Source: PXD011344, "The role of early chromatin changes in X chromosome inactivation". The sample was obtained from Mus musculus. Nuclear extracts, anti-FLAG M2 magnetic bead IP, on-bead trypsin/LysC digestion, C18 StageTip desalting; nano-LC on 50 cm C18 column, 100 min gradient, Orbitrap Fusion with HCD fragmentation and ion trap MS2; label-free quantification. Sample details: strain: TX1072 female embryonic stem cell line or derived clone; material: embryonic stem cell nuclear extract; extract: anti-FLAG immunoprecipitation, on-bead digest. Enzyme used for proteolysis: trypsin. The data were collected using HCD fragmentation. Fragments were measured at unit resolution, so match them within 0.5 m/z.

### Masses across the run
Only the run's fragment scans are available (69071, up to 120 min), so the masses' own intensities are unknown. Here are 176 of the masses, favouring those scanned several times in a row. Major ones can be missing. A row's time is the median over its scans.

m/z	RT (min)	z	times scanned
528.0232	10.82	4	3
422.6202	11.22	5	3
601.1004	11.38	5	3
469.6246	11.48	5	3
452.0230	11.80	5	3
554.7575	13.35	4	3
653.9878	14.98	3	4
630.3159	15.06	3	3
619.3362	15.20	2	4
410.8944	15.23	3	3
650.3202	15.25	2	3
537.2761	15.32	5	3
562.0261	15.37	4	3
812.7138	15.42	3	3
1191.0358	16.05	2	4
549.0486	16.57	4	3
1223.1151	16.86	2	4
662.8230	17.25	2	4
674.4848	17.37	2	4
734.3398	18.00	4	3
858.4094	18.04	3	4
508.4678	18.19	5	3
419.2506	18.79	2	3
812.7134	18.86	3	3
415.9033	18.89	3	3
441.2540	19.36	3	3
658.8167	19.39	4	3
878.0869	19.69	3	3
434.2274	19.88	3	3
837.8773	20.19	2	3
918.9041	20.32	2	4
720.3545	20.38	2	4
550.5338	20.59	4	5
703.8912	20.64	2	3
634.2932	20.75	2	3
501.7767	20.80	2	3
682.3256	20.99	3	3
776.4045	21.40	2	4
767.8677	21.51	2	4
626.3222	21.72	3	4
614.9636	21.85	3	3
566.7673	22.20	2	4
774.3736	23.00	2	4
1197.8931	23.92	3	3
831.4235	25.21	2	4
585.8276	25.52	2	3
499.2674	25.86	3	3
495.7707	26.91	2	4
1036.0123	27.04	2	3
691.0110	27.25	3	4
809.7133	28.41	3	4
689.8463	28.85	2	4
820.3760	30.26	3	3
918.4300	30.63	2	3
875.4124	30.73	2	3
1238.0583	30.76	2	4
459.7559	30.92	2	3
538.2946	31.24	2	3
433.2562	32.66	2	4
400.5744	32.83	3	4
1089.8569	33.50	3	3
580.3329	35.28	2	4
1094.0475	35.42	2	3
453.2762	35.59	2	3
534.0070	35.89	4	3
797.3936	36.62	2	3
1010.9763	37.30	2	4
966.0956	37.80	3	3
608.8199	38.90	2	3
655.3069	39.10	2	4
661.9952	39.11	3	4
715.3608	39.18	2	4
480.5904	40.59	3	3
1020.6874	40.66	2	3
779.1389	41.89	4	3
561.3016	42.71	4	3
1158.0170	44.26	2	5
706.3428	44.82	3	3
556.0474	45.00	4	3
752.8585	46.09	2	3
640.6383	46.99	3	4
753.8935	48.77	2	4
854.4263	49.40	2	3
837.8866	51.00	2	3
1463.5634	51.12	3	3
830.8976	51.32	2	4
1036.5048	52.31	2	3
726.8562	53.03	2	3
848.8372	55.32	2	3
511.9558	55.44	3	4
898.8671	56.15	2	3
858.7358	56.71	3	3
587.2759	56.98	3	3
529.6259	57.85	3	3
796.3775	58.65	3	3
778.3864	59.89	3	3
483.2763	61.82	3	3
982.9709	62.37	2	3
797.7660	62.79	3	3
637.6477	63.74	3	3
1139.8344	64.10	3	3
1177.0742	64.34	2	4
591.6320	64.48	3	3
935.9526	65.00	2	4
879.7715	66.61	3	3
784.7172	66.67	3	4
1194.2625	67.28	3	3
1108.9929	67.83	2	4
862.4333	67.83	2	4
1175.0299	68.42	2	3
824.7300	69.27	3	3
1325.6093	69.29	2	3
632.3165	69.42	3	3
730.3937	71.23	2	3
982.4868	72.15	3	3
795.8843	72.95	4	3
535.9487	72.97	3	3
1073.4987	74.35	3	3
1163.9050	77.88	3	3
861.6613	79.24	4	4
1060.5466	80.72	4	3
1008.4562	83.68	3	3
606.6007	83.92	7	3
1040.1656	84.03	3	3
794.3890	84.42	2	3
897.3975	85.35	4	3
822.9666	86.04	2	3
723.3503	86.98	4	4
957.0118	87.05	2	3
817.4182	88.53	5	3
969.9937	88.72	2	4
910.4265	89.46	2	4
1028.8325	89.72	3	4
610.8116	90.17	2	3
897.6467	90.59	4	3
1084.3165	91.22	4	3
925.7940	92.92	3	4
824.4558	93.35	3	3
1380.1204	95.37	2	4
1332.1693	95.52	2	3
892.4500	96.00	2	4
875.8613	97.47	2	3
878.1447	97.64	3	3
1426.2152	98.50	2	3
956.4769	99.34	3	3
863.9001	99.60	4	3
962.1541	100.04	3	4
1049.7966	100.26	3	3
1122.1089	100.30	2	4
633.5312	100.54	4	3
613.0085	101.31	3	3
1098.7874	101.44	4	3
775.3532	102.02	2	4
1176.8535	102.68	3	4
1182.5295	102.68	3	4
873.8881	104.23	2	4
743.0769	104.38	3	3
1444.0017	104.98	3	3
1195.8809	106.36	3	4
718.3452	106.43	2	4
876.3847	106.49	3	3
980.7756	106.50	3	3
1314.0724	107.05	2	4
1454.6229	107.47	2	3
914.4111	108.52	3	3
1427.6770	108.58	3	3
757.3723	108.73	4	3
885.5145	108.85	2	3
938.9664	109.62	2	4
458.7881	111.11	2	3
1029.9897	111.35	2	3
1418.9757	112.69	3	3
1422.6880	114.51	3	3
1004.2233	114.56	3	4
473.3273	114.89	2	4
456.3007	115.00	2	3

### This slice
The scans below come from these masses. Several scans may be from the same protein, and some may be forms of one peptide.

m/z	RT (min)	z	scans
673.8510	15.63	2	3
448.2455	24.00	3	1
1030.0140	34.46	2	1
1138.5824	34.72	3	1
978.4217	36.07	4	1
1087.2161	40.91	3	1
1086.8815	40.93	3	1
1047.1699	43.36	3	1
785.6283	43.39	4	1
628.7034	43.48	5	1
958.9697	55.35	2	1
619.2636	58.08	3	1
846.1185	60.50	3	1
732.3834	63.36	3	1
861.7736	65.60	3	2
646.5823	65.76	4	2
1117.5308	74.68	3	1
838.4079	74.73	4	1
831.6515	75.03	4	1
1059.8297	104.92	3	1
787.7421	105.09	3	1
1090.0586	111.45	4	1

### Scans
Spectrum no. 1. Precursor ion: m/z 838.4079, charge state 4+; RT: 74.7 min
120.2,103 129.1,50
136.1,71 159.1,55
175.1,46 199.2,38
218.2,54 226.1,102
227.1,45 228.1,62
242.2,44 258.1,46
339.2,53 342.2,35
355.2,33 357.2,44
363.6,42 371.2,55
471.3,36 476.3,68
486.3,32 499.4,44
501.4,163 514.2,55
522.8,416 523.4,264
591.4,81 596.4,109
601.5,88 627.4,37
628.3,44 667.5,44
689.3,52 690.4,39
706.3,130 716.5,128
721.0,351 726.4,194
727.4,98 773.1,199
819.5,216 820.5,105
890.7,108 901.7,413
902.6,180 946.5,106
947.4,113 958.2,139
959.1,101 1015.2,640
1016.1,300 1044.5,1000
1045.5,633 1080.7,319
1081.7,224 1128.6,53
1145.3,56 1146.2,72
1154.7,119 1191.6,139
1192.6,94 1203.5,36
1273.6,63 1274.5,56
Assignment: RQQEFEQKEEVLQELNMFPQLDDEATR
Confidence: very high, 99%
Source protein: Guanine nucleotide-binding protein-like 3-like protein (Gnl3l, Q6PGG6)
Matched peaks:
  120.2 F immonium
  129.1 a1
  175.1 y1
  258.1 y2-H2O
  476.3 y4
  514.2 a4
  522.8 y9 2+
  591.4 y5
  596.4 y10 2+
  601.5 b14 3+
  706.3 y6
  716.5 b11 2+
  721.0 b17 3+
  773.1 b12 2+
  819.5 y7
  820.5 y7 iso1
  901.7 b14 2+
  946.5 b7
  947.4 y8
  958.2 b15 2+
  1015.2 b16 2+
  1044.5 y9
  1045.5 y9 iso1
  1080.7 b17 2+
  1191.6 y10
  1192.6 y10 iso1
  1203.5 b9

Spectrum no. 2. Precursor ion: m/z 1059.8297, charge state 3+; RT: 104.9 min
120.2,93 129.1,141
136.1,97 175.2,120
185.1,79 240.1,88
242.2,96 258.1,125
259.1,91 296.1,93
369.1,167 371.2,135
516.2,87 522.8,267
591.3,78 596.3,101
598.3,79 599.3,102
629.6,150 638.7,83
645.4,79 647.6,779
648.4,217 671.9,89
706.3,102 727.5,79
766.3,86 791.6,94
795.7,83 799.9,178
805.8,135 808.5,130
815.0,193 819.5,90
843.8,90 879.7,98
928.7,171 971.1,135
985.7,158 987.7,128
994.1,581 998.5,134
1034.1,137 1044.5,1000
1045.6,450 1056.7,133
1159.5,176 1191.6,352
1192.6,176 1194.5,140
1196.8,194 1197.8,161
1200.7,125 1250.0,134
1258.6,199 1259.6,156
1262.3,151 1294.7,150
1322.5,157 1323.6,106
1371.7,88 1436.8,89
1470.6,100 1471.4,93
Against scan 1, the neutral mass is about 173.14 Da lighter. The peaks in common include scan 1's y1, y5, y6, y7, y9, y9 2+, y10 and y10 2+. Shifted by that mass, divided by the ion's charge: scan 1's b14 2+ to 815.0 (b13 2+ here), b16 2+ to 928.7 (b15 2+ here), b17 2+ to 994.1 (b16 2+ here).
Assignment: [-17.0265]-QQEFEQKEEVLQELNMFPQLDDEATR
Confidence: very high, 99%
Source protein: Guanine nucleotide-binding protein-like 3-like protein (Gnl3l, Q6PGG6)
Matched peaks:
  120.2 F immonium
  175.2 y1
  185.1 b3 2+
  240.1 b2
  296.1 y5 2+
  369.1 b3
  516.2 b4
  522.8 y9 2+
  591.3 y5
  596.3 y10 2+
  645.4 b5
  706.3 y6
  766.3 y13-H2O 2+
  815.0 b13 2+
  819.5 y7
  928.7 b15 2+
  994.1 b16 2+
  1044.5 y9
  1045.6 y9 iso1
  1159.5 b9
  1191.6 y10
  1192.6 y10 iso1
  1258.6 b10
  1259.6 b10 iso1
  1322.5 y11
  1323.6 y11 iso1
  1371.7 b11

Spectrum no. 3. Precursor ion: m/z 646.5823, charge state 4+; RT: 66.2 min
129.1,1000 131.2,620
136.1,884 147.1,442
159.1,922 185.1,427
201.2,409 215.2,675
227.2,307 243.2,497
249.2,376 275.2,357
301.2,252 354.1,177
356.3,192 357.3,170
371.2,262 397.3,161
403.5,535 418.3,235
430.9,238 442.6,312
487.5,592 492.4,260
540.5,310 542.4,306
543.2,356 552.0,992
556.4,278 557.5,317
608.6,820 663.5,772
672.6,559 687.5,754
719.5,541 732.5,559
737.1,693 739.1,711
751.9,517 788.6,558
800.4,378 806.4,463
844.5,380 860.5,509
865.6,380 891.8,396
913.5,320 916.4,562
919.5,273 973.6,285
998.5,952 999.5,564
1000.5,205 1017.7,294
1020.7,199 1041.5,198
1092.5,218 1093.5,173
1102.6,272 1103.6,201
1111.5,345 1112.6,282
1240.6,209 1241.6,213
Assignment: YLDRFSSELEQIELQNSIKDR
Confidence: high, 90%
Source protein: Translation machinery-associated protein 16 (Tma16, Q9CR02)
Matched peaks:
  136.1 Y immonium
  249.2 a2
  418.3 y3
  430.9 y7 2+
  487.5 y8 2+
  552.0 y9 2+
  556.4 b9 2+
  608.6 y10 2+
  672.6 y11 2+
  732.5 y6
  737.1 y12 2+
  806.4 b13 2+
  860.5 y7
  973.6 y8
  998.5 b8
  999.5 b8 iso1
  1102.6 y9
  1103.6 y9 iso1
  1111.5 b9
  1112.6 b9 iso1
  1240.6 b10

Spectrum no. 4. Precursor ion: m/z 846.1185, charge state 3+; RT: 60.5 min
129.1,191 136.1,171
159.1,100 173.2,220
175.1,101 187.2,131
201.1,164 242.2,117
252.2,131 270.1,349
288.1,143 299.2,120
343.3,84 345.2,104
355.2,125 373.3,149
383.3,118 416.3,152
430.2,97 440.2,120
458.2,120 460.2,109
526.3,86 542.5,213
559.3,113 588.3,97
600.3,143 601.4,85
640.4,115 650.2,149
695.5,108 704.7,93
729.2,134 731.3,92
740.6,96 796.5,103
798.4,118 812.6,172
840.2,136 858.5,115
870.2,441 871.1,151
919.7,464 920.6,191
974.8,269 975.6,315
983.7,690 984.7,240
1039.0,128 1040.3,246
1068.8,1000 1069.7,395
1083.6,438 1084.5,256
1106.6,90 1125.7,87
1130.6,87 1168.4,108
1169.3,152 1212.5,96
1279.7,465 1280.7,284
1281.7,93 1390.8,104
Assignment: LSSIGIQVDCIQPVPKEEPSPATK
Confidence: very high, 99%
Source protein: Disks large-associated protein 4 (Dlgap4, B1AZP2)
Matched peaks:
  129.1 y1-H2O
  173.2 a2
  201.1 b2
  252.2 y5 2+
  270.1 b3-H2O
  288.1 b3
  373.3 a4
  383.3 b4-H2O
  416.3 y4
  440.2 b5-H2O
  458.2 b5
  600.3 y6
  640.4 y12 2+
  695.5 y13-H2O 2+
  704.7 y13 2+
  729.2 y7
  798.4 b8
  812.6 y15 2+
  858.5 y8
  870.2 y16 2+
  919.7 y17 2+
  983.7 y18 2+
  1040.3 y19 2+
  1068.8 y20 2+
  1083.6 y10
  1084.5 y10 iso1
  1212.5 y23 2+
  1279.7 y12
  1280.7 y12 iso1

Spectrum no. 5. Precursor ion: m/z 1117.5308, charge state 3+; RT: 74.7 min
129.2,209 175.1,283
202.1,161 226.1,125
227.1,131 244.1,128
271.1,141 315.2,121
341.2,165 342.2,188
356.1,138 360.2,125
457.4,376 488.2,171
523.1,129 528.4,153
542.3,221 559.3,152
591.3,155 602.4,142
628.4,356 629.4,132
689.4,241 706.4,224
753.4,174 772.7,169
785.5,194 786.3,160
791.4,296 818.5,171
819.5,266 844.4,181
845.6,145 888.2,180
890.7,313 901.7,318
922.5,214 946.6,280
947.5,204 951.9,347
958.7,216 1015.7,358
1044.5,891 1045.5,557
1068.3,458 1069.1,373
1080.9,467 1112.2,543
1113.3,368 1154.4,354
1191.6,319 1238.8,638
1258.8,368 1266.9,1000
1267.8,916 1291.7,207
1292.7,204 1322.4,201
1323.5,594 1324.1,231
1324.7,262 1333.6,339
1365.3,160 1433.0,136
The same neutral mass as scan 1, in a different charge state and at about the same time. Recurring here: that scan's y1, y5, y6, y7, y8, y9, y9 2+ and y10.
Assignment: RQQEFEQKEEVLQELNMFPQLDDEATR
Confidence: high, 90%
Source protein: Guanine nucleotide-binding protein-like 3-like protein (Gnl3l, Q6PGG6)
Matched peaks:
  129.2 a1
  175.1 y1
  523.1 y9 2+
  542.3 b4
  591.3 y5
  602.4 b9 2+
  689.4 b5
  706.4 y6
  818.5 b6
  819.5 y7
  888.2 y22 3+
  901.7 b14 2+
  946.6 b7
  947.5 y8
  1044.5 y9
  1045.5 y9 iso1
  1080.9 b17 2+
  1154.4 b18 2+
  1191.6 y10
  1266.9 b20 2+ or y21 2+
  1323.5 b21 2+

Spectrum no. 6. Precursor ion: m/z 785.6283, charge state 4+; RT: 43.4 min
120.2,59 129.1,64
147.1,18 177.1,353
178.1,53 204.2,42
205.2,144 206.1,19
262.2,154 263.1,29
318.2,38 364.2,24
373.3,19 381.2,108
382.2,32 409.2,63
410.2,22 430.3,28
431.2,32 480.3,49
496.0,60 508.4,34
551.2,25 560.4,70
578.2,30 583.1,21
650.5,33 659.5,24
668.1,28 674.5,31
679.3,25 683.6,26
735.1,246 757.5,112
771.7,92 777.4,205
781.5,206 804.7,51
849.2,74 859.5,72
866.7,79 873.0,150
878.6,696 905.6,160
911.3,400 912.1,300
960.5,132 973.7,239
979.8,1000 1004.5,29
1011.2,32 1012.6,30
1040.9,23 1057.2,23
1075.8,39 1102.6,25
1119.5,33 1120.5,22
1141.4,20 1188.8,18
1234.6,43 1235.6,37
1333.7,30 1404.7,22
Assignment: GFGFVSFERHEDAQKAVDEMNGKELNGK
Confidence: very high, 99%
Source protein: Polyadenylate-binding protein 1 (Pabpc1, P29341)
Matched peaks:
  120.2 F immonium
  129.1 y1-H2O
  147.1 y1
  177.1 a2
  204.2 y2
  205.2 b2
  262.2 b3
  318.2 y3
  381.2 a4
  409.2 b4
  410.2 b4 iso1
  430.3 y8 2+
  431.2 y4
  480.3 a5
  496.0 y9 2+
  508.4 b5
  560.4 y5
  757.5 y20 3+
  781.5 prec-H2O 4+
  859.5 y8
  866.7 y16 2+
  911.3 y24 3+
  960.5 y25 3+
  1011.2 b18 2+
  1057.2 y19 2+
  1075.8 b19 2+
  1102.6 y10-NH3
  1119.5 y10
  1120.5 y10 iso1
  1234.6 y11
  1235.6 y11 iso1
  1333.7 y12
  1404.7 y13

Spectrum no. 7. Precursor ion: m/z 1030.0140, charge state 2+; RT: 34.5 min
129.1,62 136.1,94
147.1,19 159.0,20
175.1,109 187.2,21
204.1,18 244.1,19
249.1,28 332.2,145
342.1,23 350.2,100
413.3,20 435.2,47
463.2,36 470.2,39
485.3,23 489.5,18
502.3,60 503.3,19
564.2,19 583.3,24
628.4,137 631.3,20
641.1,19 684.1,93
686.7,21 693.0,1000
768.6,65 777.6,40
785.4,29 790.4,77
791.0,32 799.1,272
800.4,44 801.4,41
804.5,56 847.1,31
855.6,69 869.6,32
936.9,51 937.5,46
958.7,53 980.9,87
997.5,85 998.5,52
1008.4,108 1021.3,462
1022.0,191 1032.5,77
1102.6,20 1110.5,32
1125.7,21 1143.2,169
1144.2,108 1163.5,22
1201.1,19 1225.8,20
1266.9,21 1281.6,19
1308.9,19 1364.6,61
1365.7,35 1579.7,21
Assignment: VSYIPDEQITQGPENGRR
Confidence: very high, 99%
Source protein: Insulin-like growth factor 2 mRNA-binding protein 1 (Igf2bp1, O88477)
Matched peaks:
  136.1 Y immonium
  175.1 y1
  187.2 b2
  332.2 b3-H2O
  350.2 b3
  435.2 a4
  463.2 b4
  485.3 y4-NH3
  502.3 y4
  503.3 y4 iso1
  628.4 y11 2+
  631.3 y5
  684.1 y12-H2O 2+
  693.0 y12 2+
  785.4 y7
  799.1 y14 2+
  804.5 b7
  855.6 y15 2+
  936.9 y16 2+
  980.9 y17 2+
  997.5 y9-NH3
  998.5 y9-NH3 iso1
  1021.3 prec-H2O 2+
  1110.5 y10-NH3
  1579.7 y14-NH3

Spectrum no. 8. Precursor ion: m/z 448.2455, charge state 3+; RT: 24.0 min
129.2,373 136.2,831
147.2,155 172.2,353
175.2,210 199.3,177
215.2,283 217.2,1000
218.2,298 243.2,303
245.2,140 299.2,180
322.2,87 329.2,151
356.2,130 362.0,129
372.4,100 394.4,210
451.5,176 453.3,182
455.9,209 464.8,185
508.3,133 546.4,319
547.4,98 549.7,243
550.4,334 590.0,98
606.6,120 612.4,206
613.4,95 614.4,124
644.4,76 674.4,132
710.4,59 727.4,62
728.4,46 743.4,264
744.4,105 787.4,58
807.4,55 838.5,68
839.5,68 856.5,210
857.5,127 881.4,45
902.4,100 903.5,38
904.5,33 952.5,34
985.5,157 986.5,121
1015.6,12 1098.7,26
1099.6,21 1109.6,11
Assignment: MILEIMHKEAK
Confidence: very high, 99%
Source protein: Insulin-like growth factor 2 mRNA-binding protein 1 (Igf2bp1, O88477)
Matched peaks:
  129.2 y1-H2O
  147.2 y1
  217.2 a2
  218.2 y2
  245.2 b2
  329.2 y3-H2O or y8 3+
  372.4 y6 2+
  549.7 y9 2+
  590.0 b10-H2O 2+
  606.6 y10 2+
  612.4 y5
  613.4 y5 iso1
  743.4 y6
  744.4 y6 iso1
  838.5 y7-H2O
  839.5 y7-NH3
  856.5 y7
  857.5 y7 iso1
  985.5 y8
  986.5 y8 iso1
  1098.7 y9
  1099.6 y9 iso1

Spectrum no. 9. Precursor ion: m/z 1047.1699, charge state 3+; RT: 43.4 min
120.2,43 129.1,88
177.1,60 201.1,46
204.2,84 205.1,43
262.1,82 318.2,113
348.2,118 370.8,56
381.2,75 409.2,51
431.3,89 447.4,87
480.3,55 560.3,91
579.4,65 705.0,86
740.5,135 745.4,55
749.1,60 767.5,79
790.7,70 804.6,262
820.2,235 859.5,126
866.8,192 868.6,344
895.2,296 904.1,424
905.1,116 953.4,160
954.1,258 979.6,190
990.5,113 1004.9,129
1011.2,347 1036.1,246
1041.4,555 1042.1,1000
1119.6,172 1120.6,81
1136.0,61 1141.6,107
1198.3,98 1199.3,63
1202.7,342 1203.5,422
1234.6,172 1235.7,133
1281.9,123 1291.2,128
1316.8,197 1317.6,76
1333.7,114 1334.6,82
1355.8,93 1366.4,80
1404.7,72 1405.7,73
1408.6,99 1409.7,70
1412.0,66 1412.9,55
Same neutral mass as scan 6, at another charge and at about the same time. The peaks in common include scan 6's y4, y5, y8, y10, y11, y12, y13 and y16 2+.
Assignment: GFGFVSFERHEDAQKAVDEMNGKELNGK
Confidence: very high, 99%
Source protein: Polyadenylate-binding protein 1 (Pabpc1, P29341)
Matched peaks:
  120.2 F immonium
  129.1 y1-H2O
  177.1 a2
  204.2 y2
  262.1 b3
  318.2 y3
  381.2 a4
  409.2 b4
  431.3 y4
  480.3 a5
  560.3 y5
  705.0 b12 2+ or y19 3+
  740.5 b13 2+
  745.4 y7
  804.6 b14 2+
  859.5 y8
  866.8 y16 2+
  868.6 b15 2+
  895.2 b16-H2O 2+
  904.1 b16 2+
  953.4 b17 2+
  990.5 y9
  1011.2 b18 2+
  1041.4 prec-H2O 3+
  1119.6 y10
  1120.6 y10 iso1
  1198.3 b21 2+
  1234.6 y11
  1235.7 y11 iso1
  1281.9 b23-H2O 2+
  1316.8 y23 2+
  1333.7 y12
  1334.6 y12 iso1
  1366.4 y24 2+
  1404.7 y13
  1405.7 y13 iso1
  1408.6 b12
  1409.7 b12 iso1
  1412.0 b25 2+

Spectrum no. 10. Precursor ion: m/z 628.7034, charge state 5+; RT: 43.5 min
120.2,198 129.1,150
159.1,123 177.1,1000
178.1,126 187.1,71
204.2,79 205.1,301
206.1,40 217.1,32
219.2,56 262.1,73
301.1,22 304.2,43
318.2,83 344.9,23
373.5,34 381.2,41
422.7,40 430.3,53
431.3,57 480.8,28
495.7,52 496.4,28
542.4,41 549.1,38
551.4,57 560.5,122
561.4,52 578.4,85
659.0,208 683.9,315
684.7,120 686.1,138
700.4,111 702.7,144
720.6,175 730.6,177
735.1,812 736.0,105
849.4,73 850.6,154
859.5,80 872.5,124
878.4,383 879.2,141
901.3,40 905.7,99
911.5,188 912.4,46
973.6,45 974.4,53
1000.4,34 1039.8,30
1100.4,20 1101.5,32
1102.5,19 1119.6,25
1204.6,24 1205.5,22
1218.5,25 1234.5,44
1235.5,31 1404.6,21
The same neutral mass as scan 6, at another charge and at about the same time. Recurring here: scan 6's y3, y4, y8, y8 2+, y10, y11, y13 and y24 3+.
Assignment: GFGFVSFERHEDAQKAVDEMNGKELNGK
Confidence: very high, 99%
Source protein: Polyadenylate-binding protein 1 (Pabpc1, P29341)
Matched peaks:
  120.2 F immonium
  129.1 y1-H2O
  177.1 a2
  204.2 y2
  205.1 b2
  262.1 b3
  301.1 y3-NH3
  318.2 y3
  344.9 y6 2+
  373.5 y7 2+
  381.2 a4
  430.3 y8 2+
  431.3 y4
  542.4 y5-H2O
  560.5 y5 or y10 2+
  578.4 y16 3+ or b6-NH3
  849.4 y22 3+
  859.5 y8
  878.4 y23 3+
  911.5 y24 3+
  1119.6 y10
  1234.5 y11
  1235.5 y11 iso1
  1404.6 y13

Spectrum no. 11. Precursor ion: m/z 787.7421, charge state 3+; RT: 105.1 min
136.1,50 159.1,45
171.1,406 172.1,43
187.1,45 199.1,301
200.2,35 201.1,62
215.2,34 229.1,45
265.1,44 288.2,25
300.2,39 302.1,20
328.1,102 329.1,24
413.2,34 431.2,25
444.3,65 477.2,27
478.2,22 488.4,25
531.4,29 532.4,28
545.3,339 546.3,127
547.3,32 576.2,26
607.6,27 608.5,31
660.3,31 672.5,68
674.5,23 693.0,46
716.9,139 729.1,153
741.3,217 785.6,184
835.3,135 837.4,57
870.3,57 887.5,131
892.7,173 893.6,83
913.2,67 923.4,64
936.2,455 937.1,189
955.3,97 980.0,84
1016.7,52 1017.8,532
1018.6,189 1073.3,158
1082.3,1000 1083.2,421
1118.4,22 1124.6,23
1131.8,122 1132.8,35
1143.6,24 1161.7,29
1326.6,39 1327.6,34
Assignment: VVEYSDVILEVLDARDPLGCR
Confidence: very high, 99%
Source protein: Guanine nucleotide-binding protein-like 3-like protein (Gnl3l, Q6PGG6)
Matched peaks:
  136.1 Y immonium
  171.1 a2
  199.1 b2
  300.2 a3
  328.1 b3
  431.2 y4-NH3
  545.3 y5
  546.3 y5 iso1
  660.3 y6
  672.5 y12 2+
  729.1 y13 2+ or b13-H2O 2+
  785.6 y14 2+
  835.3 y15 2+
  887.5 y8
  892.7 y16 2+
  936.2 y17 2+
  1017.8 y18 2+
  1073.3 y19-H2O 2+
  1082.3 y19 2+
  1131.8 y20 2+

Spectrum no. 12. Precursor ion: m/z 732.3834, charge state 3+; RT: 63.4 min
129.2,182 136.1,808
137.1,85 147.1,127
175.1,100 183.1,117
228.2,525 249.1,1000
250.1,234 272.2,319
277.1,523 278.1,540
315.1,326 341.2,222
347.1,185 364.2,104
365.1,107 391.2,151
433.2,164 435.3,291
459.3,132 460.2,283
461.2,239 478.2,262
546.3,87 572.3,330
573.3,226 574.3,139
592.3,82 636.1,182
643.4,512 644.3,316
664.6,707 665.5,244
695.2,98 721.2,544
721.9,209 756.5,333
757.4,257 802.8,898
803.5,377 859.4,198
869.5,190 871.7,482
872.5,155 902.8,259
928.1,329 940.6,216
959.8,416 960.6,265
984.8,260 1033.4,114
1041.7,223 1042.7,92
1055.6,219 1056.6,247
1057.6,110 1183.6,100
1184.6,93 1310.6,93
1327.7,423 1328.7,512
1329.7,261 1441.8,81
Assignment: LNLIGDKLQWFHSHLDMK
Confidence: high, 90%
Other possibilities: IYNSIYIGSQDALIAHYPR at M+1 [very low, 5%]
Source protein: Translation machinery-associated protein 16 (Tma16, Q9CR02)
Matched peaks (top candidate):
  129.2 y1-H2O
  147.1 y1
  228.2 b2
  278.1 y2
  341.2 b3
  643.4 y5
  664.6 y10 2+ or b11 2+
  721.2 y11 2+
  871.7 y14 2+
  928.1 y15 2+
  959.8 b16 2+
  984.8 y16 2+
  1041.7 y17 2+
  1183.6 y9-NH3
  1184.6 y9-NH3 iso1
  1328.7 y10
  1329.7 y10 iso1
  1441.8 y11

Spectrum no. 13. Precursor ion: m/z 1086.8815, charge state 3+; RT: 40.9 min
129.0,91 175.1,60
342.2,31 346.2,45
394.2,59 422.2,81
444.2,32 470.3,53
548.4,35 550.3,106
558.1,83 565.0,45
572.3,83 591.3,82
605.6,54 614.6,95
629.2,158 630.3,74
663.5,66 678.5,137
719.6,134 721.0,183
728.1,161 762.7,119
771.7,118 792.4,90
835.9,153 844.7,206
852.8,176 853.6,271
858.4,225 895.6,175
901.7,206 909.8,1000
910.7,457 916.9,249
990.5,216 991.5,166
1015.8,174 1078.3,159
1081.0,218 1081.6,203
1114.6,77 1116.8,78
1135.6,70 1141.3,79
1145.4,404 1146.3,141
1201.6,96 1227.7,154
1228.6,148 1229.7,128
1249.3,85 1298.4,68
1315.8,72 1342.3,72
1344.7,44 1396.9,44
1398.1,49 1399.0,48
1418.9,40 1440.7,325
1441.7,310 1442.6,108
Assignment: LNGHQLENHALKVSYIPDEQITQGPENGR at M+1
Confidence: moderate, 70%
Other possibilities: LNGHQLENHALKVSYIPDEQ[+0.9840]ITQGPENGR [very low, 15%]; anything else [very low, 15%]
Source protein: Insulin-like growth factor 2 mRNA-binding protein 1 (Igf2bp1, O88477)
Matched peaks (top candidate):
  175.1 y1
  346.2 y3
  394.2 a4
  422.2 b4
  550.3 b5
  558.1 b10 2+
  572.3 y5
  614.6 b11 2+
  629.2 y6
  630.3 y6 iso1
  663.5 b6
  678.5 b12 2+
  721.0 y13 2+
  728.1 b13 2+
  771.7 b14 2+
  792.4 b7
  852.8 b15 2+
  858.4 y8
  909.8 b16 2+
  1015.8 b18 2+ or y18 2+
  1081.6 y10-H2O
  1114.6 b10
  1227.7 b11
  1228.6 y11
  1229.7 y11 iso1
  1298.4 y23 2+
  1418.9 y25 2+
  1440.7 y13
  1441.7 y13 iso1

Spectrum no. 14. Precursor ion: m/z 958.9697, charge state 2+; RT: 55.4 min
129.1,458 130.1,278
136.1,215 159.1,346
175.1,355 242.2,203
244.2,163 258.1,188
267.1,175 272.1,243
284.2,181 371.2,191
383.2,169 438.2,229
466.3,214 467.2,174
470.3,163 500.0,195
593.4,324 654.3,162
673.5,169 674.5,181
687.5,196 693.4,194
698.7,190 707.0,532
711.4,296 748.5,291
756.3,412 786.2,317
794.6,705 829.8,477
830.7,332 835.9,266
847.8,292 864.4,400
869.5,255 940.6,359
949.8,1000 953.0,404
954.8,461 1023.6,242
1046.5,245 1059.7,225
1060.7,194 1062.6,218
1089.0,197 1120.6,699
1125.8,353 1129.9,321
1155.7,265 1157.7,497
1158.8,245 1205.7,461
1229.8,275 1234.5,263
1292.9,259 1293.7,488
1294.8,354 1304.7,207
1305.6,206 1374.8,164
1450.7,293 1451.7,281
Assignment: WAAHGTSPEDFSLTLGAR at M+1
Confidence: high, 90%
Source protein: Pleckstrin homology-like domain family B member 1 (Phldb1, Q6PDH0)
Matched peaks:
  175.1 y1
  258.1 b2
  438.2 a4
  466.3 b4
  693.4 b7-H2O
  711.4 b7
  794.6 y15 2+
  829.8 y16 2+
  835.9 b16 2+
  864.4 y8
  949.8 prec-H2O 2+
  1205.7 y11
  1450.7 y14
  1451.7 y14 iso1

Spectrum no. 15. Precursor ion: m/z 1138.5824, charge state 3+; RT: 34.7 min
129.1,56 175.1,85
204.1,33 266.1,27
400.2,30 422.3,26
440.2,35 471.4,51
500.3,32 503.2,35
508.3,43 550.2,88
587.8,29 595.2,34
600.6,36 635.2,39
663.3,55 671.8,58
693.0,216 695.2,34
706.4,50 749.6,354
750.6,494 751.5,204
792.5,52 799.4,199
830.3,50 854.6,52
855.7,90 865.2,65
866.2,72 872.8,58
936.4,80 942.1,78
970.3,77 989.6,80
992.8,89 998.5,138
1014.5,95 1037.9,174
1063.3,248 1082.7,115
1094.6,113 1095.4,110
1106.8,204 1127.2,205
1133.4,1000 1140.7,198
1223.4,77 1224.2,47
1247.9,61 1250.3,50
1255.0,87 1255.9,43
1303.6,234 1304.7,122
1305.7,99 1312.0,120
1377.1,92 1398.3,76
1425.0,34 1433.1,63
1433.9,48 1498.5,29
Relative to scan 7, this peptide measures about 1354.71 Da heavier. The peaks in common include that scan's y1, y12 2+, y14 2+ and y15 2+.
Assignment: LNGHQLENHALKVSYIPDEQITQGPENGRR
Confidence: high, 90%
Source protein: Insulin-like growth factor 2 mRNA-binding protein 1 (Igf2bp1, O88477)
Matched peaks:
  175.1 y1
  422.3 b4
  550.2 b5
  663.3 b6
  693.0 y12 2+
  750.6 y13 2+
  792.5 b7
  799.4 y14 2+
  855.7 y15 2+
  998.5 y26 3+
  1014.5 y9
  1037.9 y27-H2O 3+
  1127.2 y10
  1133.4 prec-NH3 3+
  1255.0 y22 2+
  1312.0 y23 2+

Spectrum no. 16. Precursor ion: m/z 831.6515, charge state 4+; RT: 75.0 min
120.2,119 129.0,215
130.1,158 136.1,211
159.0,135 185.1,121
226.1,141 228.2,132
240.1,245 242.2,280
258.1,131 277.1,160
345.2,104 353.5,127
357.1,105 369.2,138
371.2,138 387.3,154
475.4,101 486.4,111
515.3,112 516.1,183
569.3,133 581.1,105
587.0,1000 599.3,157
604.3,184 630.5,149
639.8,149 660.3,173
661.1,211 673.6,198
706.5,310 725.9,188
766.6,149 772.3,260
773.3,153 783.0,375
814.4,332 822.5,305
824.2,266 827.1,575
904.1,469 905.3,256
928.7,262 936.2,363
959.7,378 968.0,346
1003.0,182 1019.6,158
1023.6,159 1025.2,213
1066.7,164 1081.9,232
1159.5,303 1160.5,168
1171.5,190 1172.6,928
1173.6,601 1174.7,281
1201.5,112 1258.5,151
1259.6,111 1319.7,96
Assignment: Q[+0.9840]QEFEQKEEVLQELNMFPQLDDEATRK
Confidence: low, 60%
Other possibilities: QQ[+0.9840]EFEQKEEVLQELNMFPQLDDEATRK [very low, 10%]; QQEFEQ[+0.9840]KEEVLQELNMFPQLDDEATRK [very low, 5%]; anything else [very low, 25%]
Source protein: Guanine nucleotide-binding protein-like 3-like protein (Gnl3l, Q6PGG6), if the peptide is right
Matched peaks (top candidate):
  120.2 F immonium
  129.0 y1-H2O
  240.1 b2-H2O
  258.1 b2
  369.2 b3-H2O
  387.3 b3 or y3-NH3
  475.4 y4
  587.0 y10 2+
  604.3 y5
  660.3 y11 2+
  725.9 y12 2+
  783.0 y13 2+
  824.2 b13 2+
  827.1 prec-H2O 4+
  904.1 y15 2+
  968.0 y16 2+
  1003.0 b16 2+
  1159.5 b9-H2O
  1172.6 y10
  1173.6 y10 iso1
  1319.7 y11

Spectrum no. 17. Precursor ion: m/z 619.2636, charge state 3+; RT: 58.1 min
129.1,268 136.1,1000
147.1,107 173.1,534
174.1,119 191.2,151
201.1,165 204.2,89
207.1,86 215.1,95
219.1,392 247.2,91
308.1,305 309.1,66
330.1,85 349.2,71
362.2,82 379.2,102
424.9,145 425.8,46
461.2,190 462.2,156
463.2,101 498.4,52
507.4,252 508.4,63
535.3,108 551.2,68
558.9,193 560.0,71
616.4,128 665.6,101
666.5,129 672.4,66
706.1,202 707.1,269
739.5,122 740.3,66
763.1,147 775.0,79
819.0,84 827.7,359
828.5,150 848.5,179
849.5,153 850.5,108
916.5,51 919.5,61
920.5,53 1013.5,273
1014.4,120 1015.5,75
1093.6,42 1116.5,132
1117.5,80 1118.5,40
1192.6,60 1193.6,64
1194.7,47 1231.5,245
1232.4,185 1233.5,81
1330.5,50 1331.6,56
Assignment: SGYAFVDCPDEHWAMK
Confidence: very high, 99%
Source protein: Insulin-like growth factor 2 mRNA-binding protein 1 (Igf2bp1, O88477)
Matched peaks:
  129.1 y1-H2O
  136.1 Y immonium
  147.1 y1
  308.1 b3
  349.2 y3
  379.2 b4
  507.4 y8 2+
  535.3 y4
  558.9 y9 2+
  616.4 y10 2+
  665.6 y11 2+
  672.4 y5
  739.5 y12 2+
  775.0 y13 2+
  916.5 y7
  1013.5 y8
  1014.4 y8 iso1
  1116.5 y9
  1117.5 y9 iso1
  1231.5 y10
  1232.4 y10 iso1
  1330.5 y11

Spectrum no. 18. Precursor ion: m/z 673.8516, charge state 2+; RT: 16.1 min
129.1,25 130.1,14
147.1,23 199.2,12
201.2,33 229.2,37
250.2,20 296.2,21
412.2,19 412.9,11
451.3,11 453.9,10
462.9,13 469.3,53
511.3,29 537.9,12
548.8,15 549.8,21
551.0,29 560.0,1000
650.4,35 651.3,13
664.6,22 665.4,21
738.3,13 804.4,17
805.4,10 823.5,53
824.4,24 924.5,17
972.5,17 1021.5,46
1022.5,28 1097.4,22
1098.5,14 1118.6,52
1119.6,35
Assignment: LDPAGSFVPTNTK
Confidence: high, 95%
Source protein: Mediator of RNA polymerase II transcription subunit 12-like protein (Med12l, Q8BQM9)
Matched peaks:
  129.1 y1-H2O
  147.1 y1
  201.2 a2
  229.2 b2
  511.3 y10 2+
  560.0 y11 2+
  1021.5 y10
  1022.5 y10 iso1
  1118.6 y11
  1119.6 y11 iso1

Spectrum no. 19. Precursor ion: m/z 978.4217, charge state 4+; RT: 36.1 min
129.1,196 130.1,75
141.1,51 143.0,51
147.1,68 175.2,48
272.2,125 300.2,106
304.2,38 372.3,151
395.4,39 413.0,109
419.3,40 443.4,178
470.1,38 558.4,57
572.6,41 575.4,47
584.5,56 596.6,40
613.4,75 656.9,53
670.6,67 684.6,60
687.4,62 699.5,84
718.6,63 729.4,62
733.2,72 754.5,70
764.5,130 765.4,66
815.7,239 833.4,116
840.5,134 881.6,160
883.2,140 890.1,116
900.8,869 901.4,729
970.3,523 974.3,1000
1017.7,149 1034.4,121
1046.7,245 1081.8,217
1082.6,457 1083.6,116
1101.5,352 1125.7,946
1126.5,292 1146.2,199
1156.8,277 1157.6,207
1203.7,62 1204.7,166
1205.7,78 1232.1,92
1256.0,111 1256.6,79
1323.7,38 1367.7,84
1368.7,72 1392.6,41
Assignment: LWESMERSDEENLKEECSSTESTQQEHEDAPGAK at M+1
Confidence: moderate, 75%
Other possibilities: LWESMERSDEENLKEECSSTESTQ[+0.9840]QEHEDAPGAK [very low, 5%]; anything else [very low, 20%]
Source protein: Pleckstrin homology-like domain family B member 1 (Phldb1, Q6PDH0), if the peptide is right
Matched peaks (top candidate):
  129.1 y1-H2O
  147.1 y1
  272.2 a2
  300.2 b2
  372.3 y4
  413.0 y8 2+
  443.4 y5
  558.4 y6
  687.4 y7
  699.5 y13 2+
  840.5 y23 3+
  883.2 y24 3+
  901.4 y17 2+ or b23 3+
  1017.7 y19 2+
  1081.8 y20 2+ or y10
  1146.2 y21 2+
  1156.8 b29 3+
  1392.6 b11

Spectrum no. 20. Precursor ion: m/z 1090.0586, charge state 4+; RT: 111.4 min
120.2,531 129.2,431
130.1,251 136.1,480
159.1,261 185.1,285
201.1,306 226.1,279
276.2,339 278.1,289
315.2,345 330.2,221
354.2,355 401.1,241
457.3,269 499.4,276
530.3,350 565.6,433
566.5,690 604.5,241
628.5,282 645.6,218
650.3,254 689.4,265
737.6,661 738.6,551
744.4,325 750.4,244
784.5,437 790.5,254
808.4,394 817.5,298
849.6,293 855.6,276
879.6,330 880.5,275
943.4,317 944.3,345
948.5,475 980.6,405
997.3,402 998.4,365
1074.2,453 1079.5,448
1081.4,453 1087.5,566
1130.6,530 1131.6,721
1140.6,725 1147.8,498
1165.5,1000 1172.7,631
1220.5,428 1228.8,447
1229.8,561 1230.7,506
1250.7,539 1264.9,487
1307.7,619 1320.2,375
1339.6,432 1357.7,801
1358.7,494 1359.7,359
Assignment: unidentified

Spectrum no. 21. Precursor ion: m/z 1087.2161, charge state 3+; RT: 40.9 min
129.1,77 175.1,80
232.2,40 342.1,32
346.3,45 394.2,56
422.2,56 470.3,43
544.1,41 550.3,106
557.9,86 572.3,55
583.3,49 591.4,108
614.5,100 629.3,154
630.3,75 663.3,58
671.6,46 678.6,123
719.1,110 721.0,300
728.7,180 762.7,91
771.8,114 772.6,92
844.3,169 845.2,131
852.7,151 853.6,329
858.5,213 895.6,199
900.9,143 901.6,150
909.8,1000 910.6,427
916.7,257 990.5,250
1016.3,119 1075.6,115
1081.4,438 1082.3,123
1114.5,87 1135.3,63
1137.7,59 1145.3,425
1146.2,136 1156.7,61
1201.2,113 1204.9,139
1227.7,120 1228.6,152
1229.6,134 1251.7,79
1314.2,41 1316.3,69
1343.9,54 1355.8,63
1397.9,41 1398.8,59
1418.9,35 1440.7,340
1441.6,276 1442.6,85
Assignment: LNGHQLENHALKVSYIPDEQITQGPENGR at M+2
Confidence: high, 95%
Source protein: Insulin-like growth factor 2 mRNA-binding protein 1 (Igf2bp1, O88477)
Matched peaks:
  175.1 y1
  232.2 y2
  346.3 y3
  394.2 a4
  422.2 b4
  550.3 b5
  557.9 b10 2+
  572.3 y5
  614.5 b11 2+
  629.3 y6
  630.3 y6 iso1
  663.3 b6
  678.6 b12 2+
  721.0 y13 2+
  762.7 b14-H2O 2+
  771.8 b14 2+
  844.3 b15-H2O 2+
  858.5 y8
  900.9 b16-H2O 2+ or b16-NH3 2+
  909.8 b16 2+
  1016.3 y18 2+
  1114.5 b10
  1135.3 b20-H2O 2+
  1227.7 b11
  1228.6 y11
  1229.6 y11 iso1
  1355.8 b12
  1418.9 y25 2+
  1440.7 y13
  1441.6 y13 iso1

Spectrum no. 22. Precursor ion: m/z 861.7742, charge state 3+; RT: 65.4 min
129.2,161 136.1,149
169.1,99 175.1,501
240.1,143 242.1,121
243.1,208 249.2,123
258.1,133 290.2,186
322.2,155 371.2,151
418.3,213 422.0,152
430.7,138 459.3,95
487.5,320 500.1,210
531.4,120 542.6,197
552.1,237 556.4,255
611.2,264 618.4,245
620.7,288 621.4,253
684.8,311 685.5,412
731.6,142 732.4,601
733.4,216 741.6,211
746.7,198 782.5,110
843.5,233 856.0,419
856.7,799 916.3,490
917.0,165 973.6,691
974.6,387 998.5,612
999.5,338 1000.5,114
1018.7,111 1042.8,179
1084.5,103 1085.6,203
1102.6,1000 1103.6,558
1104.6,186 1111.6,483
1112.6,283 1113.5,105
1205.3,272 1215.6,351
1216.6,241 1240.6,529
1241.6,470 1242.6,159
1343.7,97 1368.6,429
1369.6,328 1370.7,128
The same neutral mass as scan 3, at another charge. Shared peaks include that scan's b10, y3, y6, y7 2+, y8, y8 2+, y9 and y9 2+.
Assignment: YLDRFSSELEQIELQNSIKDR
Confidence: very high, 99%
Source protein: Translation machinery-associated protein 16 (Tma16, Q9CR02)
Matched peaks:
  136.1 Y immonium
  175.1 y1
  249.2 a2
  290.2 y2
  418.3 y3
  430.7 y7 2+
  487.5 y8 2+
  500.1 b8 2+
  531.4 y4
  552.1 y9 2+
  556.4 b9 2+
  618.4 y5
  620.7 b10 2+
  684.8 b11 2+
  731.6 y18 3+
  732.4 y6
  733.4 y6 iso1
  741.6 b12 2+
  782.5 b6
  843.5 y7-NH3
  856.0 prec-H2O 3+
  973.6 y8
  974.6 y8 iso1
  998.5 b8
  999.5 b8 iso1
  1018.7 y17 2+
  1084.5 y9-H2O
  1085.6 y9-NH3
  1102.6 y9
  1103.6 y9 iso1
  1111.6 b9
  1112.6 b9 iso1
  1205.3 b20 2+
  1215.6 y10
  1216.6 y10 iso1
  1240.6 b10
  1241.6 b10 iso1
  1343.7 y11
  1368.6 b11
  1369.6 b11 iso1

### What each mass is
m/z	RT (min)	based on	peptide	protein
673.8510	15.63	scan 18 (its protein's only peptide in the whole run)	LDPAGSFVPTNTK	Med12l (rests on one peptide)
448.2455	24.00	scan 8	MILEIMHKEAK	Igf2bp1
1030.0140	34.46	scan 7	VSYIPDEQITQGPENGRR	Igf2bp1
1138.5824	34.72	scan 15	LNGHQLENHALKVSYIPDEQITQGPENGRR	Igf2bp1
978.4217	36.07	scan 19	LWESMERSDEENLKEECSSTESTQQEHEDAPGAK at M+1 (uncertain)	Phldb1, if the peptide is right
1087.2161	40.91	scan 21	LNGHQLENHALKVSYIPDEQITQGPENGR at M+2	Igf2bp1
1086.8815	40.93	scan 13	LNGHQLENHALKVSYIPDEQITQGPENGR at M+1 (modification uncertain)	Igf2bp1
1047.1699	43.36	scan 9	GFGFVSFERHEDAQKAVDEMNGKELNGK	Pabpc1
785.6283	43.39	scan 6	GFGFVSFERHEDAQKAVDEMNGKELNGK	Pabpc1
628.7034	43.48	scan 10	GFGFVSFERHEDAQKAVDEMNGKELNGK	Pabpc1
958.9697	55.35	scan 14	WAAHGTSPEDFSLTLGAR at M+1	Phldb1
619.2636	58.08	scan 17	SGYAFVDCPDEHWAMK	Igf2bp1
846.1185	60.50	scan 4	LSSIGIQVDCIQPVPKEEPSPATK	Dlgap4
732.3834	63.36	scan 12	LNLIGDKLQWFHSHLDMK	Tma16
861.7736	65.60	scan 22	YLDRFSSELEQIELQNSIKDR	Tma16
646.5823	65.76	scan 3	YLDRFSSELEQIELQNSIKDR	Tma16
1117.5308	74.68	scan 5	RQQEFEQKEEVLQELNMFPQLDDEATR	Gnl3l
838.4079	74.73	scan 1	RQQEFEQKEEVLQELNMFPQLDDEATR	Gnl3l
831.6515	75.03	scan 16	Q[+0.9840]QEFEQKEEVLQELNMFPQLDDEATRK (uncertain)	Gnl3l, if the peptide is right
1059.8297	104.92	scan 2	[-17.0265]-QQEFEQKEEVLQELNMFPQLDDEATR	Gnl3l
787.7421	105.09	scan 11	VVEYSDVILEVLDARDPLGCR	Gnl3l
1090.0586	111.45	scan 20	unassigned	-

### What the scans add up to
- Scans 1, 2, 5 and 11: 3 peptides of Guanine nucleotide-binding protein-like 3-like protein (Gnl3l, Q6PGG6). These scans cover residues 88-114 and 124-144 of its 577 residues. Scan 16 may belong here too.
- Scans 3, 12 and 22: 2 peptides of Translation machinery-associated protein 16 (Tma16, Q9CR02). These scans cover residues 48-65 and 81-101 of its 221 residues.
- Scans 7, 8, 13, 15, 17 and 21: 5 peptides of Insulin-like growth factor 2 mRNA-binding protein 1 (Igf2bp1, O88477). These scans cover residues 37-52, 139-168 and 259-269 of its 577 residues.